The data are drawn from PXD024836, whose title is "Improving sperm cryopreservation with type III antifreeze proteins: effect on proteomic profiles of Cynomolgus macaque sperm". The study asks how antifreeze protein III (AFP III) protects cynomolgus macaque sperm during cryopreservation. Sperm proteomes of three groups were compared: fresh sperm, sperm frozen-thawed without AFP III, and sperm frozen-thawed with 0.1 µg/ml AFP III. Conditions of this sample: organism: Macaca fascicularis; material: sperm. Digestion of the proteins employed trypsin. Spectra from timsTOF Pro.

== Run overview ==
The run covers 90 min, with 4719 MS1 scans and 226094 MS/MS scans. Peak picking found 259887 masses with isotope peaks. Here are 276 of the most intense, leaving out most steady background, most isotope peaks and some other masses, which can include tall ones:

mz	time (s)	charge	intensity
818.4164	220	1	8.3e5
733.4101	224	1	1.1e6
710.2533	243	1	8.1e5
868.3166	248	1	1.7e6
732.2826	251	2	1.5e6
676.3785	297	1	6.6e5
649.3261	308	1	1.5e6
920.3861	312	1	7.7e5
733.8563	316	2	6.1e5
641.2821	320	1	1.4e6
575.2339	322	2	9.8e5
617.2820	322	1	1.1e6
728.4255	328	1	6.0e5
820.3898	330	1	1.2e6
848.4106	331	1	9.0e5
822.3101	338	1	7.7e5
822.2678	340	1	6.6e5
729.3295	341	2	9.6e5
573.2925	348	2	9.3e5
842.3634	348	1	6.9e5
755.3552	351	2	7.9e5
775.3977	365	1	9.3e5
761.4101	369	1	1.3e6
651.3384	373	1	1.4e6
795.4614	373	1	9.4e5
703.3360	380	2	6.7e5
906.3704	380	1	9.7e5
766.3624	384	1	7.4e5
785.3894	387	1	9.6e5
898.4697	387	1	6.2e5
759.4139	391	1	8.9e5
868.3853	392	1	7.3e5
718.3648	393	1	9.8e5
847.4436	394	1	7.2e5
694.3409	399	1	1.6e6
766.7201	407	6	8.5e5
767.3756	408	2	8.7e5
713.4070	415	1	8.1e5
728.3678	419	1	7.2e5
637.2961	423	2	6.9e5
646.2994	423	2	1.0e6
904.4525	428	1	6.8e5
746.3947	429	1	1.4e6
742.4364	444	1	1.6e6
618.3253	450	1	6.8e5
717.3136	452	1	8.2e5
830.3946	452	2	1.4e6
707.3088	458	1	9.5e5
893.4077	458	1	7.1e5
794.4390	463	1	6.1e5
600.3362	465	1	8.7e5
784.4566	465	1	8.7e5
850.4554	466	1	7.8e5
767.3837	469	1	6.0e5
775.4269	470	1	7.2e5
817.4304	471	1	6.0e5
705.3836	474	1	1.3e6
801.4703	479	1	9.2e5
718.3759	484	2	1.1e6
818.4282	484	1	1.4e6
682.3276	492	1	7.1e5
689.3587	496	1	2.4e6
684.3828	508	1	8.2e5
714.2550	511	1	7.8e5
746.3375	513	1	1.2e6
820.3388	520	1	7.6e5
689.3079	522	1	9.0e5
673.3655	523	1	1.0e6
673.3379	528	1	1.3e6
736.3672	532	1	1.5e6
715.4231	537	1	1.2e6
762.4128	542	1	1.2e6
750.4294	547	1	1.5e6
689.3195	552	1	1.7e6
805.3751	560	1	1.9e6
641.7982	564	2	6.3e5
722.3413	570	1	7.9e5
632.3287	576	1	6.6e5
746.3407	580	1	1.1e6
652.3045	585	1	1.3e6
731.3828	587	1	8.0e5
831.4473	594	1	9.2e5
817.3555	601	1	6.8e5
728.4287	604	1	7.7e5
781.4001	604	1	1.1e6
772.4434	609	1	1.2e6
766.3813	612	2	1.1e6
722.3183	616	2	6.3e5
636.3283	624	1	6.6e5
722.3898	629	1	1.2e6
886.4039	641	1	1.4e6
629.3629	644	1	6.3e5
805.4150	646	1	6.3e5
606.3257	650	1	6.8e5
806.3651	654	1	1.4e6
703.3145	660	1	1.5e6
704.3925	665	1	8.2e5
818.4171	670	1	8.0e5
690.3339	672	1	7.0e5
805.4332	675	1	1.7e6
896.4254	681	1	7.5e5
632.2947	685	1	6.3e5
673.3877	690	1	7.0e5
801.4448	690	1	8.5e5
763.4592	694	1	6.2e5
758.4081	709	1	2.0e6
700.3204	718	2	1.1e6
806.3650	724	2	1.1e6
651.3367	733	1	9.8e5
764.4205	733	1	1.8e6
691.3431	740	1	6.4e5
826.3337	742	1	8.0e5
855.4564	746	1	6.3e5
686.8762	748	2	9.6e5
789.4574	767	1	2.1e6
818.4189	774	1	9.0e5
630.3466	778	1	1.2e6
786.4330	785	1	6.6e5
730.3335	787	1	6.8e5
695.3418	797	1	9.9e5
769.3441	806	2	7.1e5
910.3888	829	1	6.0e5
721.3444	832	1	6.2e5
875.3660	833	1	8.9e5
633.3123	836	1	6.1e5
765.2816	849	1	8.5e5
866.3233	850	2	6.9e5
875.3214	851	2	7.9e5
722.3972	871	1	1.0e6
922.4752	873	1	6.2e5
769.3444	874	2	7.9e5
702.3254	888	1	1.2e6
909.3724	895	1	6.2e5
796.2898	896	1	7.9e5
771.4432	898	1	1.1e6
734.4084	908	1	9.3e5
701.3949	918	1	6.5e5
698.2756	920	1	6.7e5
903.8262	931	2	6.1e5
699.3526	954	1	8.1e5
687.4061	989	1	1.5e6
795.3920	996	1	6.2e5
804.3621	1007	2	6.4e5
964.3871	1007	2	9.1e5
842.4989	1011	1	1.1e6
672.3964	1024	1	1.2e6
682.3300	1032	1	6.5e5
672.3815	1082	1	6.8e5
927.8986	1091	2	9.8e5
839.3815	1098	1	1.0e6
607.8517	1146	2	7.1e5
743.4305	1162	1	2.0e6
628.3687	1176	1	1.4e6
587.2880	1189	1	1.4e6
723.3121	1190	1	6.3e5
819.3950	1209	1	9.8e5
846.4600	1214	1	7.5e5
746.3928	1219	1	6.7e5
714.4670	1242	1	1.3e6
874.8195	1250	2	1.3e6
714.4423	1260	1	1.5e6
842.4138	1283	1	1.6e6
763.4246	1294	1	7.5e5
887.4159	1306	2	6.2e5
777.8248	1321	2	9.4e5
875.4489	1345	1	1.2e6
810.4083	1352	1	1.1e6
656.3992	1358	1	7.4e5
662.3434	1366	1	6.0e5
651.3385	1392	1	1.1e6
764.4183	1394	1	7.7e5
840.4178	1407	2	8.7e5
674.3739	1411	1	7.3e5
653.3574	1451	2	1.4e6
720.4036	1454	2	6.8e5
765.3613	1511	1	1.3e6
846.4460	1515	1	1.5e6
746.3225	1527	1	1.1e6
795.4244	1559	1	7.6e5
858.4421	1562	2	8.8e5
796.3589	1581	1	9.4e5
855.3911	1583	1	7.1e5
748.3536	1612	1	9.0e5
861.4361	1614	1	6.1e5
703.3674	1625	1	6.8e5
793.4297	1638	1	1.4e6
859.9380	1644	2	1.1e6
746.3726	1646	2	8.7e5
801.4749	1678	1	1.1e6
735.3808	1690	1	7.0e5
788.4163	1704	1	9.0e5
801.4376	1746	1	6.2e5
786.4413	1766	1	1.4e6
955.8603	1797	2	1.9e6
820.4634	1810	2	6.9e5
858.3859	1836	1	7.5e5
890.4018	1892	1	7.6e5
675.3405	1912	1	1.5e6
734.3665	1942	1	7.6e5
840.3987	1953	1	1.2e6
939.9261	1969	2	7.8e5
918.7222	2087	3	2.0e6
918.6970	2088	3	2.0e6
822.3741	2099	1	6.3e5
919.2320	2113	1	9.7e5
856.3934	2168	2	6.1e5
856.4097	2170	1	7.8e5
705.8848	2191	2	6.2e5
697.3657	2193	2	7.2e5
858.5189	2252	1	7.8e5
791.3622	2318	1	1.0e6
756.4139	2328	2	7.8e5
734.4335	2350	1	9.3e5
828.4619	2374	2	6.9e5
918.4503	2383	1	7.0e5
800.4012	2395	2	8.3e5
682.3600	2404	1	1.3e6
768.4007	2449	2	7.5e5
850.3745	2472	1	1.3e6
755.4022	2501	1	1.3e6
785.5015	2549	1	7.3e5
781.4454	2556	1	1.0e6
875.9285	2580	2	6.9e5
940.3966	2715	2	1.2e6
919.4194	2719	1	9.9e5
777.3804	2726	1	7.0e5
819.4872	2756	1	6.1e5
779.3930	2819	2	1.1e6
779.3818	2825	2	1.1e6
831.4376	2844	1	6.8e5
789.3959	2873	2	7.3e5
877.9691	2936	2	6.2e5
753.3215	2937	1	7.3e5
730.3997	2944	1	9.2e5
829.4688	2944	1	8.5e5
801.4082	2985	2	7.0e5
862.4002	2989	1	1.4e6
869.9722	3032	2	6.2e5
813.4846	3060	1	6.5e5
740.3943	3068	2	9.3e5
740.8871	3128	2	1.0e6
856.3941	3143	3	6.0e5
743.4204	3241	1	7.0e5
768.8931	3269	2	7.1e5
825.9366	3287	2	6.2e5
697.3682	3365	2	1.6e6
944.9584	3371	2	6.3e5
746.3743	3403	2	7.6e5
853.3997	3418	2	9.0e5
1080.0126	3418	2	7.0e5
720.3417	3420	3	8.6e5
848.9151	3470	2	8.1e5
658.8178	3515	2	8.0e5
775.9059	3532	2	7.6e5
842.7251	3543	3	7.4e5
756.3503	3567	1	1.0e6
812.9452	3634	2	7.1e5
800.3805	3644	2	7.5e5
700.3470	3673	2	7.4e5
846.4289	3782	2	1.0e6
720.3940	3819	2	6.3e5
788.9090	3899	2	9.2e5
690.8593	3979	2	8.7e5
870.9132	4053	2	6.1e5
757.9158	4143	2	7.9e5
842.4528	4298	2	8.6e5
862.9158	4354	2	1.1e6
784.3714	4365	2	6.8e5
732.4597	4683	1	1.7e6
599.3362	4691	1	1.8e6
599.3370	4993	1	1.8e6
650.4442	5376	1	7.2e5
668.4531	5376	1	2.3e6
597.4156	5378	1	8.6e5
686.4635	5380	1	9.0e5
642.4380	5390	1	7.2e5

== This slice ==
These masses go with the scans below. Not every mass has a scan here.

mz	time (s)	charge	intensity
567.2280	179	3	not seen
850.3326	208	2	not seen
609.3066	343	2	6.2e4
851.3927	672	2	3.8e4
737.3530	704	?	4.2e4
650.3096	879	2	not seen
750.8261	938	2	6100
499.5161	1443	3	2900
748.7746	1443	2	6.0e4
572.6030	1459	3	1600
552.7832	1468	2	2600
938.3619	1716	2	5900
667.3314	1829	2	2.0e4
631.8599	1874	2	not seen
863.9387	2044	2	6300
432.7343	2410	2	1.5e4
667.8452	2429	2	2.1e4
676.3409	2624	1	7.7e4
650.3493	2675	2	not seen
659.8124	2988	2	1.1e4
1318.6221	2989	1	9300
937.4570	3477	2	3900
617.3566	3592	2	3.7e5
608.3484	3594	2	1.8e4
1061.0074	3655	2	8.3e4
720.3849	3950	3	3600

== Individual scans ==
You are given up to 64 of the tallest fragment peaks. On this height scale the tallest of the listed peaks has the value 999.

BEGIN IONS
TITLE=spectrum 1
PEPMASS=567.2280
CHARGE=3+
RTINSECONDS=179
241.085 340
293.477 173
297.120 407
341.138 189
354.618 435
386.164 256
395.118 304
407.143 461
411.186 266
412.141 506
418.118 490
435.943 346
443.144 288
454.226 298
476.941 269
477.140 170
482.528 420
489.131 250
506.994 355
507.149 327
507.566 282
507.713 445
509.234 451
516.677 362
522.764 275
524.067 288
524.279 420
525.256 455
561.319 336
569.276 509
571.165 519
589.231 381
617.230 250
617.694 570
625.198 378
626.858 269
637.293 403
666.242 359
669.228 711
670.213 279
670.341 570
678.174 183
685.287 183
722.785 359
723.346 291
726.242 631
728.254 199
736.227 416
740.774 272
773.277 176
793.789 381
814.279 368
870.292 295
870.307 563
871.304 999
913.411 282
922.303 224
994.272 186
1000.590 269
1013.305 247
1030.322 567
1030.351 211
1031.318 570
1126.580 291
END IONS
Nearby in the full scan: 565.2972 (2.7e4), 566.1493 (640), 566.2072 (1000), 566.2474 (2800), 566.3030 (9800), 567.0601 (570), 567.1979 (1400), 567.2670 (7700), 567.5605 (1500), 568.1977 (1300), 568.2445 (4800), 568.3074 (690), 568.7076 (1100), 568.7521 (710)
Likeliest peptide: LKDNAQC[+57.0215]GSGDC[+57.0215]C[+57.0215]SK, probability 0.90
Assigned peaks: 669.228 y5 | 726.242 y6 +G | 407.143 y7(2+) +S | 870.307 y8 +G | 1030.351 y9 +C[+57.0215] | 793.789 y14(2+) | 670.341 b6 | 354.618 y6-H2O(2+) | 1013.305 y9-NH3 | 507.149 y9-NH3(2+) | 454.226 b4-NH3 | 524.279 b5-H2O | 525.256 b5-NH3 | 507.713 b10-NH3(2+)

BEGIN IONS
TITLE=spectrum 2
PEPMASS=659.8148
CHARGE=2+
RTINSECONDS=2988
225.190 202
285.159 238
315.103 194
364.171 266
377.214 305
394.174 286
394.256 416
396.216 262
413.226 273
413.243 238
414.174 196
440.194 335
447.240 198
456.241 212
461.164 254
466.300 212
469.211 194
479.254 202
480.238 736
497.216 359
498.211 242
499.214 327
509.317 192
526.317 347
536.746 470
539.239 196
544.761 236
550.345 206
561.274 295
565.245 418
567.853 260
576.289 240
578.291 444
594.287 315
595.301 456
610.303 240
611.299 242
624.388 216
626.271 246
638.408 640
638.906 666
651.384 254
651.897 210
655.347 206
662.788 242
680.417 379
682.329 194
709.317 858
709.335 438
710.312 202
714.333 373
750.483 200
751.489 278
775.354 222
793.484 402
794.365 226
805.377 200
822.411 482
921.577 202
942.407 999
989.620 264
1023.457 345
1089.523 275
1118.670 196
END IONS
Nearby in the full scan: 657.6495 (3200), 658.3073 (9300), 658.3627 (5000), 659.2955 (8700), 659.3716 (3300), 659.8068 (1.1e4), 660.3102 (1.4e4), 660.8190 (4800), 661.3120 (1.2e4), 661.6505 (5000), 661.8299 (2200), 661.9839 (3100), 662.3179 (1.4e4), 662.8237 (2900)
Likeliest peptide: MVEHLMNSVMK, probability 0.99
Assigned peaks: 377.214 y3 +VMK | 578.291 y5 +NS | 709.335 y6 +M | 822.411 y7 +L | 480.238 y8(2+) +H | 544.761 y9(2+) +E | 594.287 y10(2+) +V | 497.216 b4 | 610.303 b5 +L | 942.407 b8 +MNS | 561.274 y5-NH3 | 805.377 y7-NH3 | 1023.457 b9-H2O | 479.254 VEHL internal

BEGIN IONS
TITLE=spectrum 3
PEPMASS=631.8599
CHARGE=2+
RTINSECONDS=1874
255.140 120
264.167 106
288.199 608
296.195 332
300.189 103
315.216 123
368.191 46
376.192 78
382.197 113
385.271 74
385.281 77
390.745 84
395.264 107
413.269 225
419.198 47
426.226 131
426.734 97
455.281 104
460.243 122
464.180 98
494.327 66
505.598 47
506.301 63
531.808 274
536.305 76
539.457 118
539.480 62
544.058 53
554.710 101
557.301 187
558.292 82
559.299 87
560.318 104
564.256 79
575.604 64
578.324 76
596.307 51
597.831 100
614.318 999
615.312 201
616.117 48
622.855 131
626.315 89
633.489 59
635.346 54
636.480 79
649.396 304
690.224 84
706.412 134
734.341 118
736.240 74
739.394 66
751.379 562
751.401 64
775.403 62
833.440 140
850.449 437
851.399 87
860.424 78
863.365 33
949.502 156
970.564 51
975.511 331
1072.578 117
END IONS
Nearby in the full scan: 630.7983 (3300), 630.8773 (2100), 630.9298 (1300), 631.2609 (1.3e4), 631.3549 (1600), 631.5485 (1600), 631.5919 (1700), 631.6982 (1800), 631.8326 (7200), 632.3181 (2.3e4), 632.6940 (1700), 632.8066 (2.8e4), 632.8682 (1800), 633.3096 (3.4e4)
Likeliest peptide: LSLVVHGPGDLR, probability 0.99
Assigned peaks: 288.199 y2 +LR | 460.243 y4 +GD | 557.301 y5 +P | 614.318 y6 +G | 751.379 y7 +H | 376.192 y7(2+) | 850.449 y8 +V | 949.502 y9 +V | 531.808 y10(2+) +L | 413.269 b4 | 649.396 b6 +VH | 706.412 b7 +G | 975.511 b10 +PGD | 596.307 y6-H2O | 734.341 y7-NH3 | 833.440 y8-NH3 | 296.195 b3-H2O | 395.264 b4-H2O | 494.327 b5-H2O | 622.855 precursor-H2O(2+) | 300.189 SLV internal

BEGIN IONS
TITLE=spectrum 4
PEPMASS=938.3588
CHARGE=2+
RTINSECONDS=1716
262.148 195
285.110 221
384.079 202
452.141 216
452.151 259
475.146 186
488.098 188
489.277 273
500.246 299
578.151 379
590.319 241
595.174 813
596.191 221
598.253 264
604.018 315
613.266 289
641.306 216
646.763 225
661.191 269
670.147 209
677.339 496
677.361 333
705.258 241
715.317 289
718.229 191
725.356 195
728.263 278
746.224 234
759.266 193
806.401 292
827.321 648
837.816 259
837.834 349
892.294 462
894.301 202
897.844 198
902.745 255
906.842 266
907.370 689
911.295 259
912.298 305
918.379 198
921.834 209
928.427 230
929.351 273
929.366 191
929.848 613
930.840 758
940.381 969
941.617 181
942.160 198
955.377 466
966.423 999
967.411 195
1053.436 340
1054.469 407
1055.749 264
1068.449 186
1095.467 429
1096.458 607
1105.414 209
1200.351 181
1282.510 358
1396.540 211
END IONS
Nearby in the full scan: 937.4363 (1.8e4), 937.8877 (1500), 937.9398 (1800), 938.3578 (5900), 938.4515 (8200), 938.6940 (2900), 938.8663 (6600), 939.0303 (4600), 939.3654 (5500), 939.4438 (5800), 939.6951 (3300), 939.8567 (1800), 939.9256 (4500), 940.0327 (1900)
Likeliest peptide: SNMM[+15.9949]DWEC[+57.0215]ESTNISR, probability 0.85 / SNM[+15.9949]MDWEC[+57.0215]ESTNISR, probability 0.10
Assigned peaks under the best match: 262.148 y2 +SR | 489.277 y4 +NI | 590.319 y5 +T | 677.361 y6 +S | 806.401 y7 +E | 966.423 y8 +C[+57.0215] | 1095.467 y9 +E | 837.834 y13(2+) | 595.174 b5 | 578.151 b5-NH3 | 892.294 b7-H2O | 929.366 precursor-H2O(2+) | 929.848 precursor-NH3(2+)

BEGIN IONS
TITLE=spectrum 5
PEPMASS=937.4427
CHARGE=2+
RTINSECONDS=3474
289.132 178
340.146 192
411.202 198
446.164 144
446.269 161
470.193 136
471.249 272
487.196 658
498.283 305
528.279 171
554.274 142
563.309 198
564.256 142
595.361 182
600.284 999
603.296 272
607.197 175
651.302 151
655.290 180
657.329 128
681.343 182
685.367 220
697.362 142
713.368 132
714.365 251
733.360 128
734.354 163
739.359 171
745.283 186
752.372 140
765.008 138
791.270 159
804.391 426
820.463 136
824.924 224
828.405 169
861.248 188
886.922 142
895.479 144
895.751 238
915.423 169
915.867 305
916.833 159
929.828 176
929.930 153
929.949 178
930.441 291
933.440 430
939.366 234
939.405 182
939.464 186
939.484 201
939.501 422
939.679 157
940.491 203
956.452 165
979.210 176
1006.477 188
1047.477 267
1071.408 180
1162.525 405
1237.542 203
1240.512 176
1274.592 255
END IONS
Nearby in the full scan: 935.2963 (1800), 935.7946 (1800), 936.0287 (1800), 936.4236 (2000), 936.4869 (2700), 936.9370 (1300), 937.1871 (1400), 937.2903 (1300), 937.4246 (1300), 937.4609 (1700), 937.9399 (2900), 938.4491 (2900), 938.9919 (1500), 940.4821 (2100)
Likeliest peptide: EIDEILNNEAMELANR, probability 0.90
Assigned peaks: 733.360 y6 | 804.391 y7 +A | 933.440 y8 +E | 1047.477 y9 +N | 1274.592 y11 +LN | 487.196 b4 | 600.284 b5 +I | 713.368 b6 +L | 915.423 y8-H2O | 340.146 b3-H2O | 685.367 a6 | 446.164 NEAM internal

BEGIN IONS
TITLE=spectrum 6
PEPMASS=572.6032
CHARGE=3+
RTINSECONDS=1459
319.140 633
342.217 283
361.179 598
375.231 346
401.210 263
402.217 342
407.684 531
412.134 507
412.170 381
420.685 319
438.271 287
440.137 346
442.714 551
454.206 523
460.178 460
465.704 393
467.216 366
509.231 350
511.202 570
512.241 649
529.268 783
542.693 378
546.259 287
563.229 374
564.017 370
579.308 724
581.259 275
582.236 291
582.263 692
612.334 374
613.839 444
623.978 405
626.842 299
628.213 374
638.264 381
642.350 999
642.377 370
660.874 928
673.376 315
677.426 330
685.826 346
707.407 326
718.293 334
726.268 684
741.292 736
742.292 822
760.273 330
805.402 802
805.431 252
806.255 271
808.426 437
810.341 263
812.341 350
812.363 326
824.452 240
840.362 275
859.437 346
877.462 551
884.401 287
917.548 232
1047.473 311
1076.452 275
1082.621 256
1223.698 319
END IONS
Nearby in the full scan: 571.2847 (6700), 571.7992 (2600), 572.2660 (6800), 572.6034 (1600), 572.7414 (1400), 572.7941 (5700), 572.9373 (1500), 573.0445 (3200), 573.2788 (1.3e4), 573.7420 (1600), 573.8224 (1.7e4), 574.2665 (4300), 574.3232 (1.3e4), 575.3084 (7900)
Likeliest peptide: TDLHNC[+57.0215]VAYIQEPR, probability 0.99
Assigned peaks: 401.210 y3 +EPR | 529.268 y4 +Q | 642.350 y5 +I | 805.402 y6 +Y | 467.216 b4 | 581.259 b5 +N | 741.292 b6 +C[+57.0215] | 840.362 b7 +V | 420.685 b7(2+) | 512.241 y4-NH3 | 859.437 y7-NH3 | 412.170 b7-NH3(2+) | 812.363 a7 | 412.134 HNC[+57.0215] internal | 511.202 HNC[+57.0215]V internal

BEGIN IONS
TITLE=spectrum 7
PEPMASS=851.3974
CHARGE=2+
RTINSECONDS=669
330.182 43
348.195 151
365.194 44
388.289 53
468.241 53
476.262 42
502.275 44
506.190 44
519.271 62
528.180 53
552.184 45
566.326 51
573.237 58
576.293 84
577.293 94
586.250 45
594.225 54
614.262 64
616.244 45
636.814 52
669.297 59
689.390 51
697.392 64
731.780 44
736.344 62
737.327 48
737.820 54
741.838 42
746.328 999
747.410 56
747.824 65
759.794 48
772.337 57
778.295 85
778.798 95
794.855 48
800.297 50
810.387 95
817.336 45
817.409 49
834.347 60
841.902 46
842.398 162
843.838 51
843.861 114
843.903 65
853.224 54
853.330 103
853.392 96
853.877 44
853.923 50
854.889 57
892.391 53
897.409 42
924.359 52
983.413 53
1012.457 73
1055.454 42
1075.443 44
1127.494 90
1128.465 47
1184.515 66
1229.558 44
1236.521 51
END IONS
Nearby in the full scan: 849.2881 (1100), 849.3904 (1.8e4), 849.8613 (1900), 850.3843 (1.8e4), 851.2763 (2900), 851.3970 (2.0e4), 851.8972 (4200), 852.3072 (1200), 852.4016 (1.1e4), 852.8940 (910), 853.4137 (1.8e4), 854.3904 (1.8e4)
Likeliest peptide: LPHQVDDSYAGPSTSK, probability 0.99
Assigned peaks: 519.271 y5 | 576.293 y6 +G | 810.387 y8 +YA | 897.409 y9 +S | 1012.457 y10 +D | 1127.494 y11 +D | 746.328 y14(2+) +HQV | 794.855 y15(2+) +P | 348.195 b3 +LPH | 476.262 b4 +Q | 892.391 b8 | 1055.454 b9 +Y | 669.297 y13-NH3(2+) | 737.327 y14-H2O(2+) | 737.820 y14-NH3(2+) | 842.398 precursor-H2O(2+)

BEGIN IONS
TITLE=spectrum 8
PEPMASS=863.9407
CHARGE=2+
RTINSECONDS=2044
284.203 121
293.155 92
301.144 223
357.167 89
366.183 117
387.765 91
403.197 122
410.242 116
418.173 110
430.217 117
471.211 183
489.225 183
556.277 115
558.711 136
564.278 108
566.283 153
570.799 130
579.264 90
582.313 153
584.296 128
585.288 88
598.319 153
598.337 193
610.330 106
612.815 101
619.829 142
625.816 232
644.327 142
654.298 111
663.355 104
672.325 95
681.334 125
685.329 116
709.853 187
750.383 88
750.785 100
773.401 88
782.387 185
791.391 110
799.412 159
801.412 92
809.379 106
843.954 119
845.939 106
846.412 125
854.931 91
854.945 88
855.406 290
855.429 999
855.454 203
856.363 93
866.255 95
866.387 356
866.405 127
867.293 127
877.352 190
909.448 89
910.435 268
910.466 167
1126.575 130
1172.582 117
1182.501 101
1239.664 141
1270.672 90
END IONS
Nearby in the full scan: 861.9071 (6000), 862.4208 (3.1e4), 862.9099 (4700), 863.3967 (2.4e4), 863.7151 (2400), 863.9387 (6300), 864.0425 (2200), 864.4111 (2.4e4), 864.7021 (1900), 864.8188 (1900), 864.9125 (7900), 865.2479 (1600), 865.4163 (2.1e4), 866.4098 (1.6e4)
Likeliest peptide: QTATSLSKPQMIMYK, probability 0.55
Assigned peaks: 685.329 y5 | 910.466 y7 +PQ | 619.829 y10(2+) +LSK | 663.355 y11(2+) +S | 301.144 b3 +QTA | 489.225 b5 +TS | 293.155 y2-NH3 | 791.391 y14-NH3(2+) | 471.211 b5-H2O | 584.296 b6-H2O | 585.288 b6-NH3 | 672.325 b7-NH3 | 799.412 b8-H2O | 782.387 b14-NH3(2+) | 854.945 precursor-H2O(2+) | 855.429 precursor-NH3(2+)

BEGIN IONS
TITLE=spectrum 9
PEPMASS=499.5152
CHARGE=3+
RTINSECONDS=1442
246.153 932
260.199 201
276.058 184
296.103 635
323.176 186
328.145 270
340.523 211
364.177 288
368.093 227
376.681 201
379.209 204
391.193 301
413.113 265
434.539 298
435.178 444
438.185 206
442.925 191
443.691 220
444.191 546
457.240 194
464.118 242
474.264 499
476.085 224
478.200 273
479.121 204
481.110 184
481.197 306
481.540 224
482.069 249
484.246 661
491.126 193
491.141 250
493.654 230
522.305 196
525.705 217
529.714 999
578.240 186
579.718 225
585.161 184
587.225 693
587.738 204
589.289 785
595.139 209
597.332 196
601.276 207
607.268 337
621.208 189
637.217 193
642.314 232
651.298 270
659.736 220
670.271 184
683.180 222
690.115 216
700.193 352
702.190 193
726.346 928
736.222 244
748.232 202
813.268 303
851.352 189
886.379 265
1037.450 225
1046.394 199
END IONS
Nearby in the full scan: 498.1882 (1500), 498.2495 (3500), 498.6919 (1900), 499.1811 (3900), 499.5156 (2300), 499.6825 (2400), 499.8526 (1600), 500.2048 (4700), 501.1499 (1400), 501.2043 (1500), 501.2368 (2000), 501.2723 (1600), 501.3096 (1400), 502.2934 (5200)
Likeliest peptide: C[+57.0215]YDGDC[+57.0215]HDLDAR, probability 0.99
Assigned peaks: 246.153 y2 +AR | 474.264 y4 +LD | 589.289 y5 +D | 726.346 y6 +H | 886.379 y7 +C[+57.0215] | 443.691 y7(2+) | 529.714 y9(2+) +GD | 587.225 y10(2+) +D | 457.240 y4-NH3 | 435.178 y7-NH3(2+) | 296.103 a2 | 481.197 HDLD internal

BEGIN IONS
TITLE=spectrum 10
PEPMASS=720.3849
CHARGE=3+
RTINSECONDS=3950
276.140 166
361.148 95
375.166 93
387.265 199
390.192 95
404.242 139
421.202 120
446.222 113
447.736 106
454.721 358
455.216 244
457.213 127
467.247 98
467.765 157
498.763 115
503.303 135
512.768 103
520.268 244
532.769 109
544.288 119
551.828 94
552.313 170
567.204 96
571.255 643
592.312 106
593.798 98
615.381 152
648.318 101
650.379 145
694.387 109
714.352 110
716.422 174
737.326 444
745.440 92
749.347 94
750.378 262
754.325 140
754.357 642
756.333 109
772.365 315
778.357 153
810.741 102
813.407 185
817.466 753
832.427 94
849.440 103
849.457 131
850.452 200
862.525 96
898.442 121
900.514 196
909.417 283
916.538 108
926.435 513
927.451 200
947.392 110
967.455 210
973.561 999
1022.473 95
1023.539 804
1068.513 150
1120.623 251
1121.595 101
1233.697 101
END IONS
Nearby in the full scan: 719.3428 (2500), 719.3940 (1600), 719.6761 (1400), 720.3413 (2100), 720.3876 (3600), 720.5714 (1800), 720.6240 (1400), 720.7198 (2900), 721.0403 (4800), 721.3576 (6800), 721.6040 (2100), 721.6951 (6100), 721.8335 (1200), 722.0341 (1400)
Likeliest peptide: HGVYNP[+15.9949]NKIFGVTTLDIVR, probability 0.70
Assigned peaks: 387.265 y3 +IVR | 615.381 y5 +LD | 716.422 y6 +T | 817.466 y7 +T | 916.538 y8 +V | 973.561 y9 +G | 1120.623 y10 +F | 1233.697 y11 +I | 457.213 b4 | 571.255 b5 +N | 926.435 b8 +P[+15.9949]NK | 520.268 b9(2+) +I | 593.798 b10(2+) +F | 276.140 b3-H2O | 909.417 b8-NH3 | 454.721 b8-H2O(2+) | 455.216 b8-NH3(2+) | 898.442 a8

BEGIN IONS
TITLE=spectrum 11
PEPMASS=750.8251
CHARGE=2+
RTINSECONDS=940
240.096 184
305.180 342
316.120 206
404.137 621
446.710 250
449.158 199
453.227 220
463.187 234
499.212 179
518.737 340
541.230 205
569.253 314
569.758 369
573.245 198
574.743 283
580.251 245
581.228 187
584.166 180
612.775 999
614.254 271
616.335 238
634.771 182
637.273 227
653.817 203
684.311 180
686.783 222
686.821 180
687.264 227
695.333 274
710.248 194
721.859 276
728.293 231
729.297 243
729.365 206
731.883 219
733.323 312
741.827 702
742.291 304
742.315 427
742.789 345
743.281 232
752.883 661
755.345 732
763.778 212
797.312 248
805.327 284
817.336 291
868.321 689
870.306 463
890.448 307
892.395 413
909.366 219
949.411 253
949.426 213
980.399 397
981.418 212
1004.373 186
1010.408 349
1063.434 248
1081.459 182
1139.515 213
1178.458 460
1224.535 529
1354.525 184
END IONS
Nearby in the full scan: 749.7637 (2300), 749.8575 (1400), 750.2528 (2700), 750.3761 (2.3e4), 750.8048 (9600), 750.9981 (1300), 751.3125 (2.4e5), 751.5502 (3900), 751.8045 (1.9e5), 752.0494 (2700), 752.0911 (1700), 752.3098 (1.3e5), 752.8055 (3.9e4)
Likeliest peptide: EFSTSGHAYTDTGK, probability 0.99
Assigned peaks: 305.180 y3 +TGK | 684.311 y6 +YTD | 755.345 y7 +A | 892.395 y8 +H | 446.710 y8(2+) | 949.426 y9 +G | 518.737 y10(2+) +S | 569.253 y11(2+) +T | 1224.535 y12 +S | 612.775 y12(2+) | 817.336 b8 | 980.399 b9 +Y | 1081.459 b10 +T | 541.230 b10(2+) | 1354.525 b13 +DTG | 728.293 b7-H2O | 1063.434 b10-H2O | 1178.458 b11-H2O | 741.827 precursor-H2O(2+) | 742.315 precursor-NH3(2+) | 569.758 y11(2+) M+1

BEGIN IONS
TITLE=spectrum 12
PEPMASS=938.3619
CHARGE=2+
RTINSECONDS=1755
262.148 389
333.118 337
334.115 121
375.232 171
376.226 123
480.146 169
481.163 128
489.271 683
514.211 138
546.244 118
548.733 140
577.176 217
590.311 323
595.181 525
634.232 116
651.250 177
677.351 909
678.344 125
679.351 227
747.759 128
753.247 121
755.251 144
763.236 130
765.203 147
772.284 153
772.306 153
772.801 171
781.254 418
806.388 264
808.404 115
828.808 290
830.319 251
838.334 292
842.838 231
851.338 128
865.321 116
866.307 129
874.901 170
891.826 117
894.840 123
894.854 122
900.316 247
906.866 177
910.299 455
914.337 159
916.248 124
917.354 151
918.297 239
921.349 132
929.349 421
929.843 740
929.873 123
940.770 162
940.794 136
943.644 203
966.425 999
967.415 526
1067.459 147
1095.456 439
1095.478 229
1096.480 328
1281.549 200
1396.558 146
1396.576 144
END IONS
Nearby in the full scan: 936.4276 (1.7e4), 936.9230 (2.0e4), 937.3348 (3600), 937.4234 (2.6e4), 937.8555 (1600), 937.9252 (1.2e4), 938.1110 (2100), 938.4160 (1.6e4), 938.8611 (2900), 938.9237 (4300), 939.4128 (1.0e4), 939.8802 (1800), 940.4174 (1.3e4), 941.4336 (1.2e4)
Same precursor as scan 4. Shared peaks include scan 4's b5, y2, y4, y5, y6, y7, y8 and y9.
Likeliest peptide: SNMM[+15.9949]DWEC[+57.0215]ESTNISR, probability 0.98
Assigned peaks: 262.148 y2 +SR | 375.232 y3 +I | 489.271 y4 +N | 590.311 y5 +T | 677.351 y6 +S | 806.388 y7 +E | 966.425 y8 +C[+57.0215] | 1095.478 y9 +E | 1281.549 y10 +W | 1396.576 y11 +D | 772.306 y12(2+) +M[+15.9949] | 894.854 y14(2+) +NM | 333.118 b3 +SNM | 480.146 b4 +M[+15.9949] | 595.181 b5 +D | 781.254 b6 +W | 910.299 b7 +E | 828.808 y13-H2O(2+) | 577.176 b5-H2O | 763.236 b6-H2O | 929.349 precursor-H2O(2+) | 929.843 precursor-NH3(2+) | 772.801 y12(2+) M+1

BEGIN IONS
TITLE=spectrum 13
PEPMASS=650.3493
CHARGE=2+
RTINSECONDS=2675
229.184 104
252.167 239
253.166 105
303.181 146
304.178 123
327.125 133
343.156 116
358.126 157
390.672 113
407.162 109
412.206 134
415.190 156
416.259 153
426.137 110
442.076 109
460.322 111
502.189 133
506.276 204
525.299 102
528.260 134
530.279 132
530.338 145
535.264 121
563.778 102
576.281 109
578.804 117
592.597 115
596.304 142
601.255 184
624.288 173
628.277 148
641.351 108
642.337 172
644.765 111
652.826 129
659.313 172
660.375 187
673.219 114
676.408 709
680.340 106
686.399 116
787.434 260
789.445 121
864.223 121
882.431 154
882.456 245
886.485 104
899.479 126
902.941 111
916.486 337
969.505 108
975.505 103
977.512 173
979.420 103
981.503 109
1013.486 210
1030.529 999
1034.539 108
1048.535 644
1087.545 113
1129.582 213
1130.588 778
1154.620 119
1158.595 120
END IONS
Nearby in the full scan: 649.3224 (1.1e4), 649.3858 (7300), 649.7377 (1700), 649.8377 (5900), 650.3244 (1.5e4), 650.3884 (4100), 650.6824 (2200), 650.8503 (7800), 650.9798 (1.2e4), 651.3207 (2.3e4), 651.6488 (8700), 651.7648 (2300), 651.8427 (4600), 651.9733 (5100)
Likeliest peptide: GIVNEQ[-17.0265]FLLQR, probability 0.75
Assigned peaks: 303.181 y2 +QR | 416.259 y3 +L | 676.408 y5 +FL | 787.434 y6 +Q[-17.0265] | 916.486 y7 +E | 1030.529 y8 +N | 1129.582 y9 +V | 624.288 b6 | 899.479 y7-NH3 | 1013.486 y8-NH3 | 252.167 b3-H2O | 596.304 a6 | 641.351 precursor-H2O(2+) | 343.156 VNE internal | 502.189 NEQ[-17.0265]F internal

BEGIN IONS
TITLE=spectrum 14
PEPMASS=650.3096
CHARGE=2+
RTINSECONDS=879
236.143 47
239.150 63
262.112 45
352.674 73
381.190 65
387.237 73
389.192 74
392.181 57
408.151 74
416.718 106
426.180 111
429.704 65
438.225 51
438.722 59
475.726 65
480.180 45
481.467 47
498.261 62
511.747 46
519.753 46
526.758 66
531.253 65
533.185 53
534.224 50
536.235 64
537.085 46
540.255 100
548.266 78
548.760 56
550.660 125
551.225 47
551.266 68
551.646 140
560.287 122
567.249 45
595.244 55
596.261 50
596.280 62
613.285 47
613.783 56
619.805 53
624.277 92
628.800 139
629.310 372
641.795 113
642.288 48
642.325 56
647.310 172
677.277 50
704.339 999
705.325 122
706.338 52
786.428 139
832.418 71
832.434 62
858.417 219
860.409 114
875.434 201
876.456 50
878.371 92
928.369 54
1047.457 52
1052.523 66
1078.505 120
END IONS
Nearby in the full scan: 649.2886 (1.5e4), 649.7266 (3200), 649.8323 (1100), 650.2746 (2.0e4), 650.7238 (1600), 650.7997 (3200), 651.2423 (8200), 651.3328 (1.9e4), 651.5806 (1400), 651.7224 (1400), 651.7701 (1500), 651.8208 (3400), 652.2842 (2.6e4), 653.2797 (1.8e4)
Likeliest peptide: GFGYK[+43.0058]GSTFHR, probability 0.90
Assigned peaks: 560.287 y4 | 647.310 y5 +S | 704.339 y6 +G | 352.674 y6(2+) | 875.434 y7 +K[+43.0058] | 438.225 y7(2+) | 519.753 y8(2+) +Y | 548.266 y9(2+) +G | 262.112 b3 +GFG | 596.280 b5 +YK[+43.0058] | 629.310 y5-H2O | 858.417 y7-NH3 | 429.704 y7-NH3(2+) | 1078.505 y9-NH3 | 613.285 y10-NH3(2+) | 641.795 precursor-NH3(2+) | 613.783 y10-NH3(2+) M+1

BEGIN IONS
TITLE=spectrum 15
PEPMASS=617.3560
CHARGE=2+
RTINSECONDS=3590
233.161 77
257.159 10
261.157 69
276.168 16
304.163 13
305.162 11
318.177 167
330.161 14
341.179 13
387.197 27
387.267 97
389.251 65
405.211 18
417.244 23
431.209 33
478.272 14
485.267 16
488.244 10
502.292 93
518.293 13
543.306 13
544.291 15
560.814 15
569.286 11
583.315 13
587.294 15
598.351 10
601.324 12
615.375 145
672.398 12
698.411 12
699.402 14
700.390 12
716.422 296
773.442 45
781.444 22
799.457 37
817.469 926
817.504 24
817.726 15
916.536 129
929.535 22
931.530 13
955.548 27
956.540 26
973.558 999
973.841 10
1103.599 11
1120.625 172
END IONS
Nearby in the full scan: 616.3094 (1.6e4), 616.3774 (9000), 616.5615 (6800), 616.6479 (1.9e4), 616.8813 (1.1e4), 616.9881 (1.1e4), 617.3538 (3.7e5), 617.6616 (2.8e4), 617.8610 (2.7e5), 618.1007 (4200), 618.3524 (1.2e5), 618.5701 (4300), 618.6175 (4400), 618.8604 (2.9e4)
Likeliest peptide: IFGVTTLDIVR, probability 0.99
Assigned peaks: 387.267 y3 +IVR | 502.292 y4 +D | 615.375 y5 +L | 716.422 y6 +T | 817.469 y7 +T | 916.536 y8 +V | 973.558 y9 +G | 1120.625 y10 +F | 560.814 y10(2+) | 261.157 b2 +IF | 318.177 b3 +G | 417.244 b4 +V | 518.293 b5 +T | 257.159 y2-NH3 | 485.267 y4-NH3 | 598.351 y5-NH3 | 698.411 y6-H2O | 699.402 y6-NH3 | 799.457 y7-H2O | 955.548 y9-H2O | 478.272 y9-H2O(2+) | 1103.599 y10-NH3 | 601.324 b6-H2O | 233.161 a2 | 389.251 a4 | 304.163 FGV internal | 330.161 TLD internal | 405.211 FGVT internal | 431.209 TTLD internal

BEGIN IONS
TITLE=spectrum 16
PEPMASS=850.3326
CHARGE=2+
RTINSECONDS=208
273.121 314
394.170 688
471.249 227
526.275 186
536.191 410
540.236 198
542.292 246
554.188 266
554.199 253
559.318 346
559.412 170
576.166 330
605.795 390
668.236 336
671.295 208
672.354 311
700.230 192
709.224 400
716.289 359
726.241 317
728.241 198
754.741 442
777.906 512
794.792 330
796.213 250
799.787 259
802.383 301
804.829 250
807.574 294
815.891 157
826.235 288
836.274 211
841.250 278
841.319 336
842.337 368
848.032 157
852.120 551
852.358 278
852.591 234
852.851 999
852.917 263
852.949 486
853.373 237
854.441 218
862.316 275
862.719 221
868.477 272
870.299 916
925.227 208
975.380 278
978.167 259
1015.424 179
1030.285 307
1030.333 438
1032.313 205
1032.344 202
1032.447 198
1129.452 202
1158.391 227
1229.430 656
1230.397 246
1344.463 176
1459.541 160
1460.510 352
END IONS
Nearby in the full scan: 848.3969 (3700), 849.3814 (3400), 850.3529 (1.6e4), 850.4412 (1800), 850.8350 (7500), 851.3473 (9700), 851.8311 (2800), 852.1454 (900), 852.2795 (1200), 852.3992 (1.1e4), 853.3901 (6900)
Same neutral mass as scan 1, at another charge and at about the same time. The peaks in common include that scan's y6, y8 and y9.
Likeliest peptide: LKDNAQC[+57.0215]GSGDC[+57.0215]C[+57.0215]SK, probability 0.99
Assigned peaks: 394.170 y3 +C[+57.0215]SK | 554.199 y4 +C[+57.0215] | 726.241 y6 +GD | 870.299 y8 +GS | 1030.333 y9 +C[+57.0215] | 1158.391 y10 +Q | 1229.430 y11 +A | 471.249 b4 | 542.292 b5 +A | 536.191 y4-H2O | 709.224 y6-NH3 | 1129.452 b11-NH3 | 841.319 precursor-H2O(2+)

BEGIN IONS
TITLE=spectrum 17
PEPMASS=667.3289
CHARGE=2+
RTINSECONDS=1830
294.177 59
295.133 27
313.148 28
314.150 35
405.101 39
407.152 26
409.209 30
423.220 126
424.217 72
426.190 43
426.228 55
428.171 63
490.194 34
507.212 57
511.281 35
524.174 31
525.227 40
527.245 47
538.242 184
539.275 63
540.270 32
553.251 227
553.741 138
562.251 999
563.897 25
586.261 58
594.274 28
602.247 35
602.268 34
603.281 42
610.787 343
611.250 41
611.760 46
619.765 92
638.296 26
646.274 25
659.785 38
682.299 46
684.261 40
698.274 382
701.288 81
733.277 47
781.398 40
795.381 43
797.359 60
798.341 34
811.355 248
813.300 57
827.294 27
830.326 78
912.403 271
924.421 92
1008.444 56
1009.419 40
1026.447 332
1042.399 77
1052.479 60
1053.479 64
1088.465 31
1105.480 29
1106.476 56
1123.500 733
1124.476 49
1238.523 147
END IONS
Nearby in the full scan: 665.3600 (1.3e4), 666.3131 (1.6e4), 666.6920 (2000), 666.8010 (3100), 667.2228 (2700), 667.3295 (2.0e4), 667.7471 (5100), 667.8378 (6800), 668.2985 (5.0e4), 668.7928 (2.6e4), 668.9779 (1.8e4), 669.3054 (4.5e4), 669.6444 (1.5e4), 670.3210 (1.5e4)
Likeliest peptide: LPAQELEEYNK, probability 0.99
Assigned peaks: 424.217 y3 +YNK | 553.251 y4 +E | 682.299 y5 +E | 795.381 y6 +L | 924.421 y7 +E | 1052.479 y8 +Q | 1123.500 y9 +A | 610.787 y10(2+) +P | 539.275 b5 | 781.398 b7 +LE | 1106.476 y9-NH3 | 553.741 y9-NH3(2+) | 602.268 y10-NH3(2+) | 511.281 a5 | 1053.479 y8 M+1

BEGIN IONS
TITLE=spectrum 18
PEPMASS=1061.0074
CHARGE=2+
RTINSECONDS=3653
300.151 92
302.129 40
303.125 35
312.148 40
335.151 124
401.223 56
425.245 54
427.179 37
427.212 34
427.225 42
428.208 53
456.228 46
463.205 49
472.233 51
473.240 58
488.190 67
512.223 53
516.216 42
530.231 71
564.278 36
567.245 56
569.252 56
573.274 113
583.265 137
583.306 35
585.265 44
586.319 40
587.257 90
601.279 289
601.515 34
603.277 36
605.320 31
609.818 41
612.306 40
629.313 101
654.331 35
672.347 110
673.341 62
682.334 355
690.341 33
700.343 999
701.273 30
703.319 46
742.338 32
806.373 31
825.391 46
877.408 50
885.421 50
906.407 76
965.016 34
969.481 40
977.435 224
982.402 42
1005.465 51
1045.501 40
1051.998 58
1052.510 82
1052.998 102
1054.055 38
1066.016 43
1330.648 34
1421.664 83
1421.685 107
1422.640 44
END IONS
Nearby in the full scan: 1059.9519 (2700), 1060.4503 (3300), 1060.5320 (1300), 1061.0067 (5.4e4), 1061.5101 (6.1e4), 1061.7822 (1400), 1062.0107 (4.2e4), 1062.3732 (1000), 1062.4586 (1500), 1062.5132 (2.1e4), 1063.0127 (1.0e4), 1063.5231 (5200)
Likeliest peptide: ALDATEVPFSIATDNLQC[+57.0215]R, probability 0.99
Assigned peaks: 335.151 y2 +C[+57.0215]R | 463.205 y3 +Q | 690.341 y5 +NL | 906.407 y7 +TD | 977.435 y8 +A | 1421.685 y12 | 825.391 y14(2+) +EV | 300.151 b3 +ALD | 472.233 b5 +AT | 601.279 b6 +E | 700.343 b7 +V | 583.265 b6-H2O | 682.334 b7-H2O | 672.347 a7 | 1051.998 precursor-H2O(2+) | 1052.510 precursor-NH3(2+) | 516.216 NLQC[+57.0215] internal

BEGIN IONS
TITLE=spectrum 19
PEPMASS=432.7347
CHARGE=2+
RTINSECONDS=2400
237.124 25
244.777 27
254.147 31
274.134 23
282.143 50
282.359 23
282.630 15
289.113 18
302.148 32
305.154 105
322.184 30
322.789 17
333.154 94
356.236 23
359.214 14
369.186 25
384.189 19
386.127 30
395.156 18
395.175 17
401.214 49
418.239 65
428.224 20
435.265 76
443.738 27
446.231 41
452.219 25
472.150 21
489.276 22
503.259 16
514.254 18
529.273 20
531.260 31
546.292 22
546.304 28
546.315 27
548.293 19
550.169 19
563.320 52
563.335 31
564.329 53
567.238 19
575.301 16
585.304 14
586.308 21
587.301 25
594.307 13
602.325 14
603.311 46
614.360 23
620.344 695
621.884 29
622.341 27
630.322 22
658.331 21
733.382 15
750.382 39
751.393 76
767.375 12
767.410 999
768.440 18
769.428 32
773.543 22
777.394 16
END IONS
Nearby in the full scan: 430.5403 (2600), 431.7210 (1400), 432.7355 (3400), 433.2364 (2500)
Likeliest peptide: PFGQIFR, probability 0.50 / PFGQLFR, probability 0.50
Assigned peaks under the best match: 322.184 y2 +FR | 435.265 y3 +I | 563.335 y4 +Q | 620.344 y5 +G | 767.410 y6 +F | 302.148 b3 +PFG | 305.154 y2-NH3 | 418.239 y3-NH3 | 546.304 y4-NH3 | 603.311 y5-NH3 | 750.382 y6-NH3 | 333.154 FGQ internal | 446.231 FGQI internal

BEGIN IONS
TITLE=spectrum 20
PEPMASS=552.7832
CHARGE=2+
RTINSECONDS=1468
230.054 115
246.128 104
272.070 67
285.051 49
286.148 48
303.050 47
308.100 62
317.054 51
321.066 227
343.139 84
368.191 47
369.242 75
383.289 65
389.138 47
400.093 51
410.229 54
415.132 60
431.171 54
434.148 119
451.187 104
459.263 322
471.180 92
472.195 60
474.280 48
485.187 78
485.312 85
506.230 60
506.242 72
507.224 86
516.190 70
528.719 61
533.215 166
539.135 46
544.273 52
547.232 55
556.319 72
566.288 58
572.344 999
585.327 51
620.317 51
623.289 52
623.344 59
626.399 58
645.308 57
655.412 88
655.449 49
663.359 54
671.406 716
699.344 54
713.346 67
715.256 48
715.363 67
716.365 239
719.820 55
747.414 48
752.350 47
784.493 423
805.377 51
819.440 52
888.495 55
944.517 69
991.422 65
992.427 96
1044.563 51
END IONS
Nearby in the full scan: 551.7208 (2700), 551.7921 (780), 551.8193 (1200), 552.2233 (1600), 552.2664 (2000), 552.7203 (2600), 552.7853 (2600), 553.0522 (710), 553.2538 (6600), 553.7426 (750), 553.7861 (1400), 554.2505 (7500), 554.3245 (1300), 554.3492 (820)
Likeliest peptide: C[+57.0215]C[+57.0215]LVLGVQR, probability 0.98
Assigned peaks: 459.263 y4 | 572.344 y5 +L | 671.406 y6 +V | 784.493 y7 +L | 944.517 y8 +C[+57.0215] | 321.066 b2 +C[+57.0215]C[+57.0215] | 434.148 b3 +L | 533.215 b4 +V | 286.148 y2-NH3 | 303.050 b2-H2O | 544.273 precursor-NH3(2+)

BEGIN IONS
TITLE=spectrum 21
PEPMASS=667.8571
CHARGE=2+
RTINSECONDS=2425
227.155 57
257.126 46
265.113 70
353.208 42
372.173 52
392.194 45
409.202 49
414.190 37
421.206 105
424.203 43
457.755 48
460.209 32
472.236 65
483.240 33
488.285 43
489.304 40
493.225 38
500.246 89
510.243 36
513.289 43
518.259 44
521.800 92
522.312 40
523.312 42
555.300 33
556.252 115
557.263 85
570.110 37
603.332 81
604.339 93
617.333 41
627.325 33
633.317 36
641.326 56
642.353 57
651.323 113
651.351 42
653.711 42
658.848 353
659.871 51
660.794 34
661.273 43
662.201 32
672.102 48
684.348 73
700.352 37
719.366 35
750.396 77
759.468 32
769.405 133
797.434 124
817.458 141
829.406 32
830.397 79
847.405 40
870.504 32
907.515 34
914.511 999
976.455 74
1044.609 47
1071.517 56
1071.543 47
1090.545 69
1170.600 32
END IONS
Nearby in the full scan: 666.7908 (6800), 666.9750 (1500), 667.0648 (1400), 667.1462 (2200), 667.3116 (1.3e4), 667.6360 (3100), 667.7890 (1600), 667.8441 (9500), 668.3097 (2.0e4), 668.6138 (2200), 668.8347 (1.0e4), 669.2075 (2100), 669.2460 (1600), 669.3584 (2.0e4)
Likeliest peptide: EYKPTVEEIVK, probability 0.99
Assigned peaks: 617.333 y5 | 817.458 y7 +TV | 914.511 y8 +P | 457.755 y8(2+) | 521.800 y9(2+) +K | 603.332 y10(2+) +Y | 421.206 b3 +EYK | 518.259 b4 +P | 847.405 b7 +TVE | 424.203 b7(2+) | 976.455 b8 +E | 513.289 y9-NH3(2+) | 500.246 b4-H2O | 700.352 b6-H2O | 829.406 b7-H2O | 830.397 b7-NH3 | 1071.543 b9-H2O | 1170.600 b10-H2O | 265.113 a2 | 658.848 precursor-H2O(2+) | 372.173 EEI internal | 556.252 PTVEE internal

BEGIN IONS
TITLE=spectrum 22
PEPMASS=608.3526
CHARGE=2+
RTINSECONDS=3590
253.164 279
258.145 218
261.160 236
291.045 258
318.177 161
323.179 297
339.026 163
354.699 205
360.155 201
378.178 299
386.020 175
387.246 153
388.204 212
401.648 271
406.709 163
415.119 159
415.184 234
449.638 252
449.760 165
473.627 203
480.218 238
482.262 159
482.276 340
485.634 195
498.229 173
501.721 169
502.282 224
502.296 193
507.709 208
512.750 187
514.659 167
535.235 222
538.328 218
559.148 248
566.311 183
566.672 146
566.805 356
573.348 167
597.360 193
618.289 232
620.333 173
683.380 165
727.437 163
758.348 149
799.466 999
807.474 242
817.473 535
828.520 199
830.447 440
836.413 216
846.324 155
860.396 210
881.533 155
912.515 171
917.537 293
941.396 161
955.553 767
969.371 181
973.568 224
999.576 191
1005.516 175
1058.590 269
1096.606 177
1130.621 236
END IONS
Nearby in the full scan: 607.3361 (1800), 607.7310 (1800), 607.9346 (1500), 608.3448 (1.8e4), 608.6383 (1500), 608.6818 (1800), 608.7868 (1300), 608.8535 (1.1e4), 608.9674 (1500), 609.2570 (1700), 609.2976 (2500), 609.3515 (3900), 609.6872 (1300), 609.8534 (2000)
Likeliest peptide: unknown

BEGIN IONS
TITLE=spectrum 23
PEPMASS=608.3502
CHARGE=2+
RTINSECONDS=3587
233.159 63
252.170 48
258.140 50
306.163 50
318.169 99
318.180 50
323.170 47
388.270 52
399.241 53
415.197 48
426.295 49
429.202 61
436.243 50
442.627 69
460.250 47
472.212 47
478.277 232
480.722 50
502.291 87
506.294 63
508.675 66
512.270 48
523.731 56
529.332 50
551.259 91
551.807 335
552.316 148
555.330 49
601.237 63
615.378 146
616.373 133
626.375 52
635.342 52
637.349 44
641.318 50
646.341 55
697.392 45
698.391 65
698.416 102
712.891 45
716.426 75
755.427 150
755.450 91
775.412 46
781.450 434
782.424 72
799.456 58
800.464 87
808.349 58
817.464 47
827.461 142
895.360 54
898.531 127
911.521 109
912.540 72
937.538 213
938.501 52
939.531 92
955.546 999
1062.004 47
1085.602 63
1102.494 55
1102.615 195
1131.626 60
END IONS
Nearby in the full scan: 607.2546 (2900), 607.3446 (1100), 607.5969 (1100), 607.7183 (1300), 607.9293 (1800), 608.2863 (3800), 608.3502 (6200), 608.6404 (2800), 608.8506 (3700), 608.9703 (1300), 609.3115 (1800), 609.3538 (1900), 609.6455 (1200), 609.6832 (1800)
Likeliest peptide: not identified

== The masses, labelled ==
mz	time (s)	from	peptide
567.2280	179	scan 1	LKDNAQC[+57.0215]GSGDC[+57.0215]C[+57.0215]SK
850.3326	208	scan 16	LKDNAQC[+57.0215]GSGDC[+57.0215]C[+57.0215]SK
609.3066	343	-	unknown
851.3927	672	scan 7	LPHQVDDSYAGPSTSK
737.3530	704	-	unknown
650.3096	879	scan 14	GFGYK[+43.0058]GSTFHR
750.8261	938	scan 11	EFSTSGHAYTDTGK
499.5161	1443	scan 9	C[+57.0215]YDGDC[+57.0215]HDLDAR
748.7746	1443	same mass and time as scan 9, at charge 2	C[+57.0215]YDGDC[+57.0215]HDLDAR
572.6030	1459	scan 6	TDLHNC[+57.0215]VAYIQEPR
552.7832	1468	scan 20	C[+57.0215]C[+57.0215]LVLGVQR
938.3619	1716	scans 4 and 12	SNMM[+15.9949]DWEC[+57.0215]ESTNISR
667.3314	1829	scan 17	LPAQELEEYNK
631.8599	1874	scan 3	LSLVVHGPGDLR
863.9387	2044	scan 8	QTATSLSKPQMIMYK (uncertain)
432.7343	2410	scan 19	PFGQIFR (I or L uncertain)
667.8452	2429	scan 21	EYKPTVEEIVK
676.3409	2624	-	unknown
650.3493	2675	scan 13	GIVNEQ[-17.0265]FLLQR (uncertain)
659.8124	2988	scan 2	MVEHLMNSVMK
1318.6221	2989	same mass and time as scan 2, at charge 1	MVEHLMNSVMK
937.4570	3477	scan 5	EIDEILNNEAMELANR
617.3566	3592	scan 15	IFGVTTLDIVR
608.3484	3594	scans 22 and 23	unknown
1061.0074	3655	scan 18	ALDATEVPFSIATDNLQC[+57.0215]R
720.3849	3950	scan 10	HGVYNP[+15.9949]NKIFGVTTLDIVR (uncertain)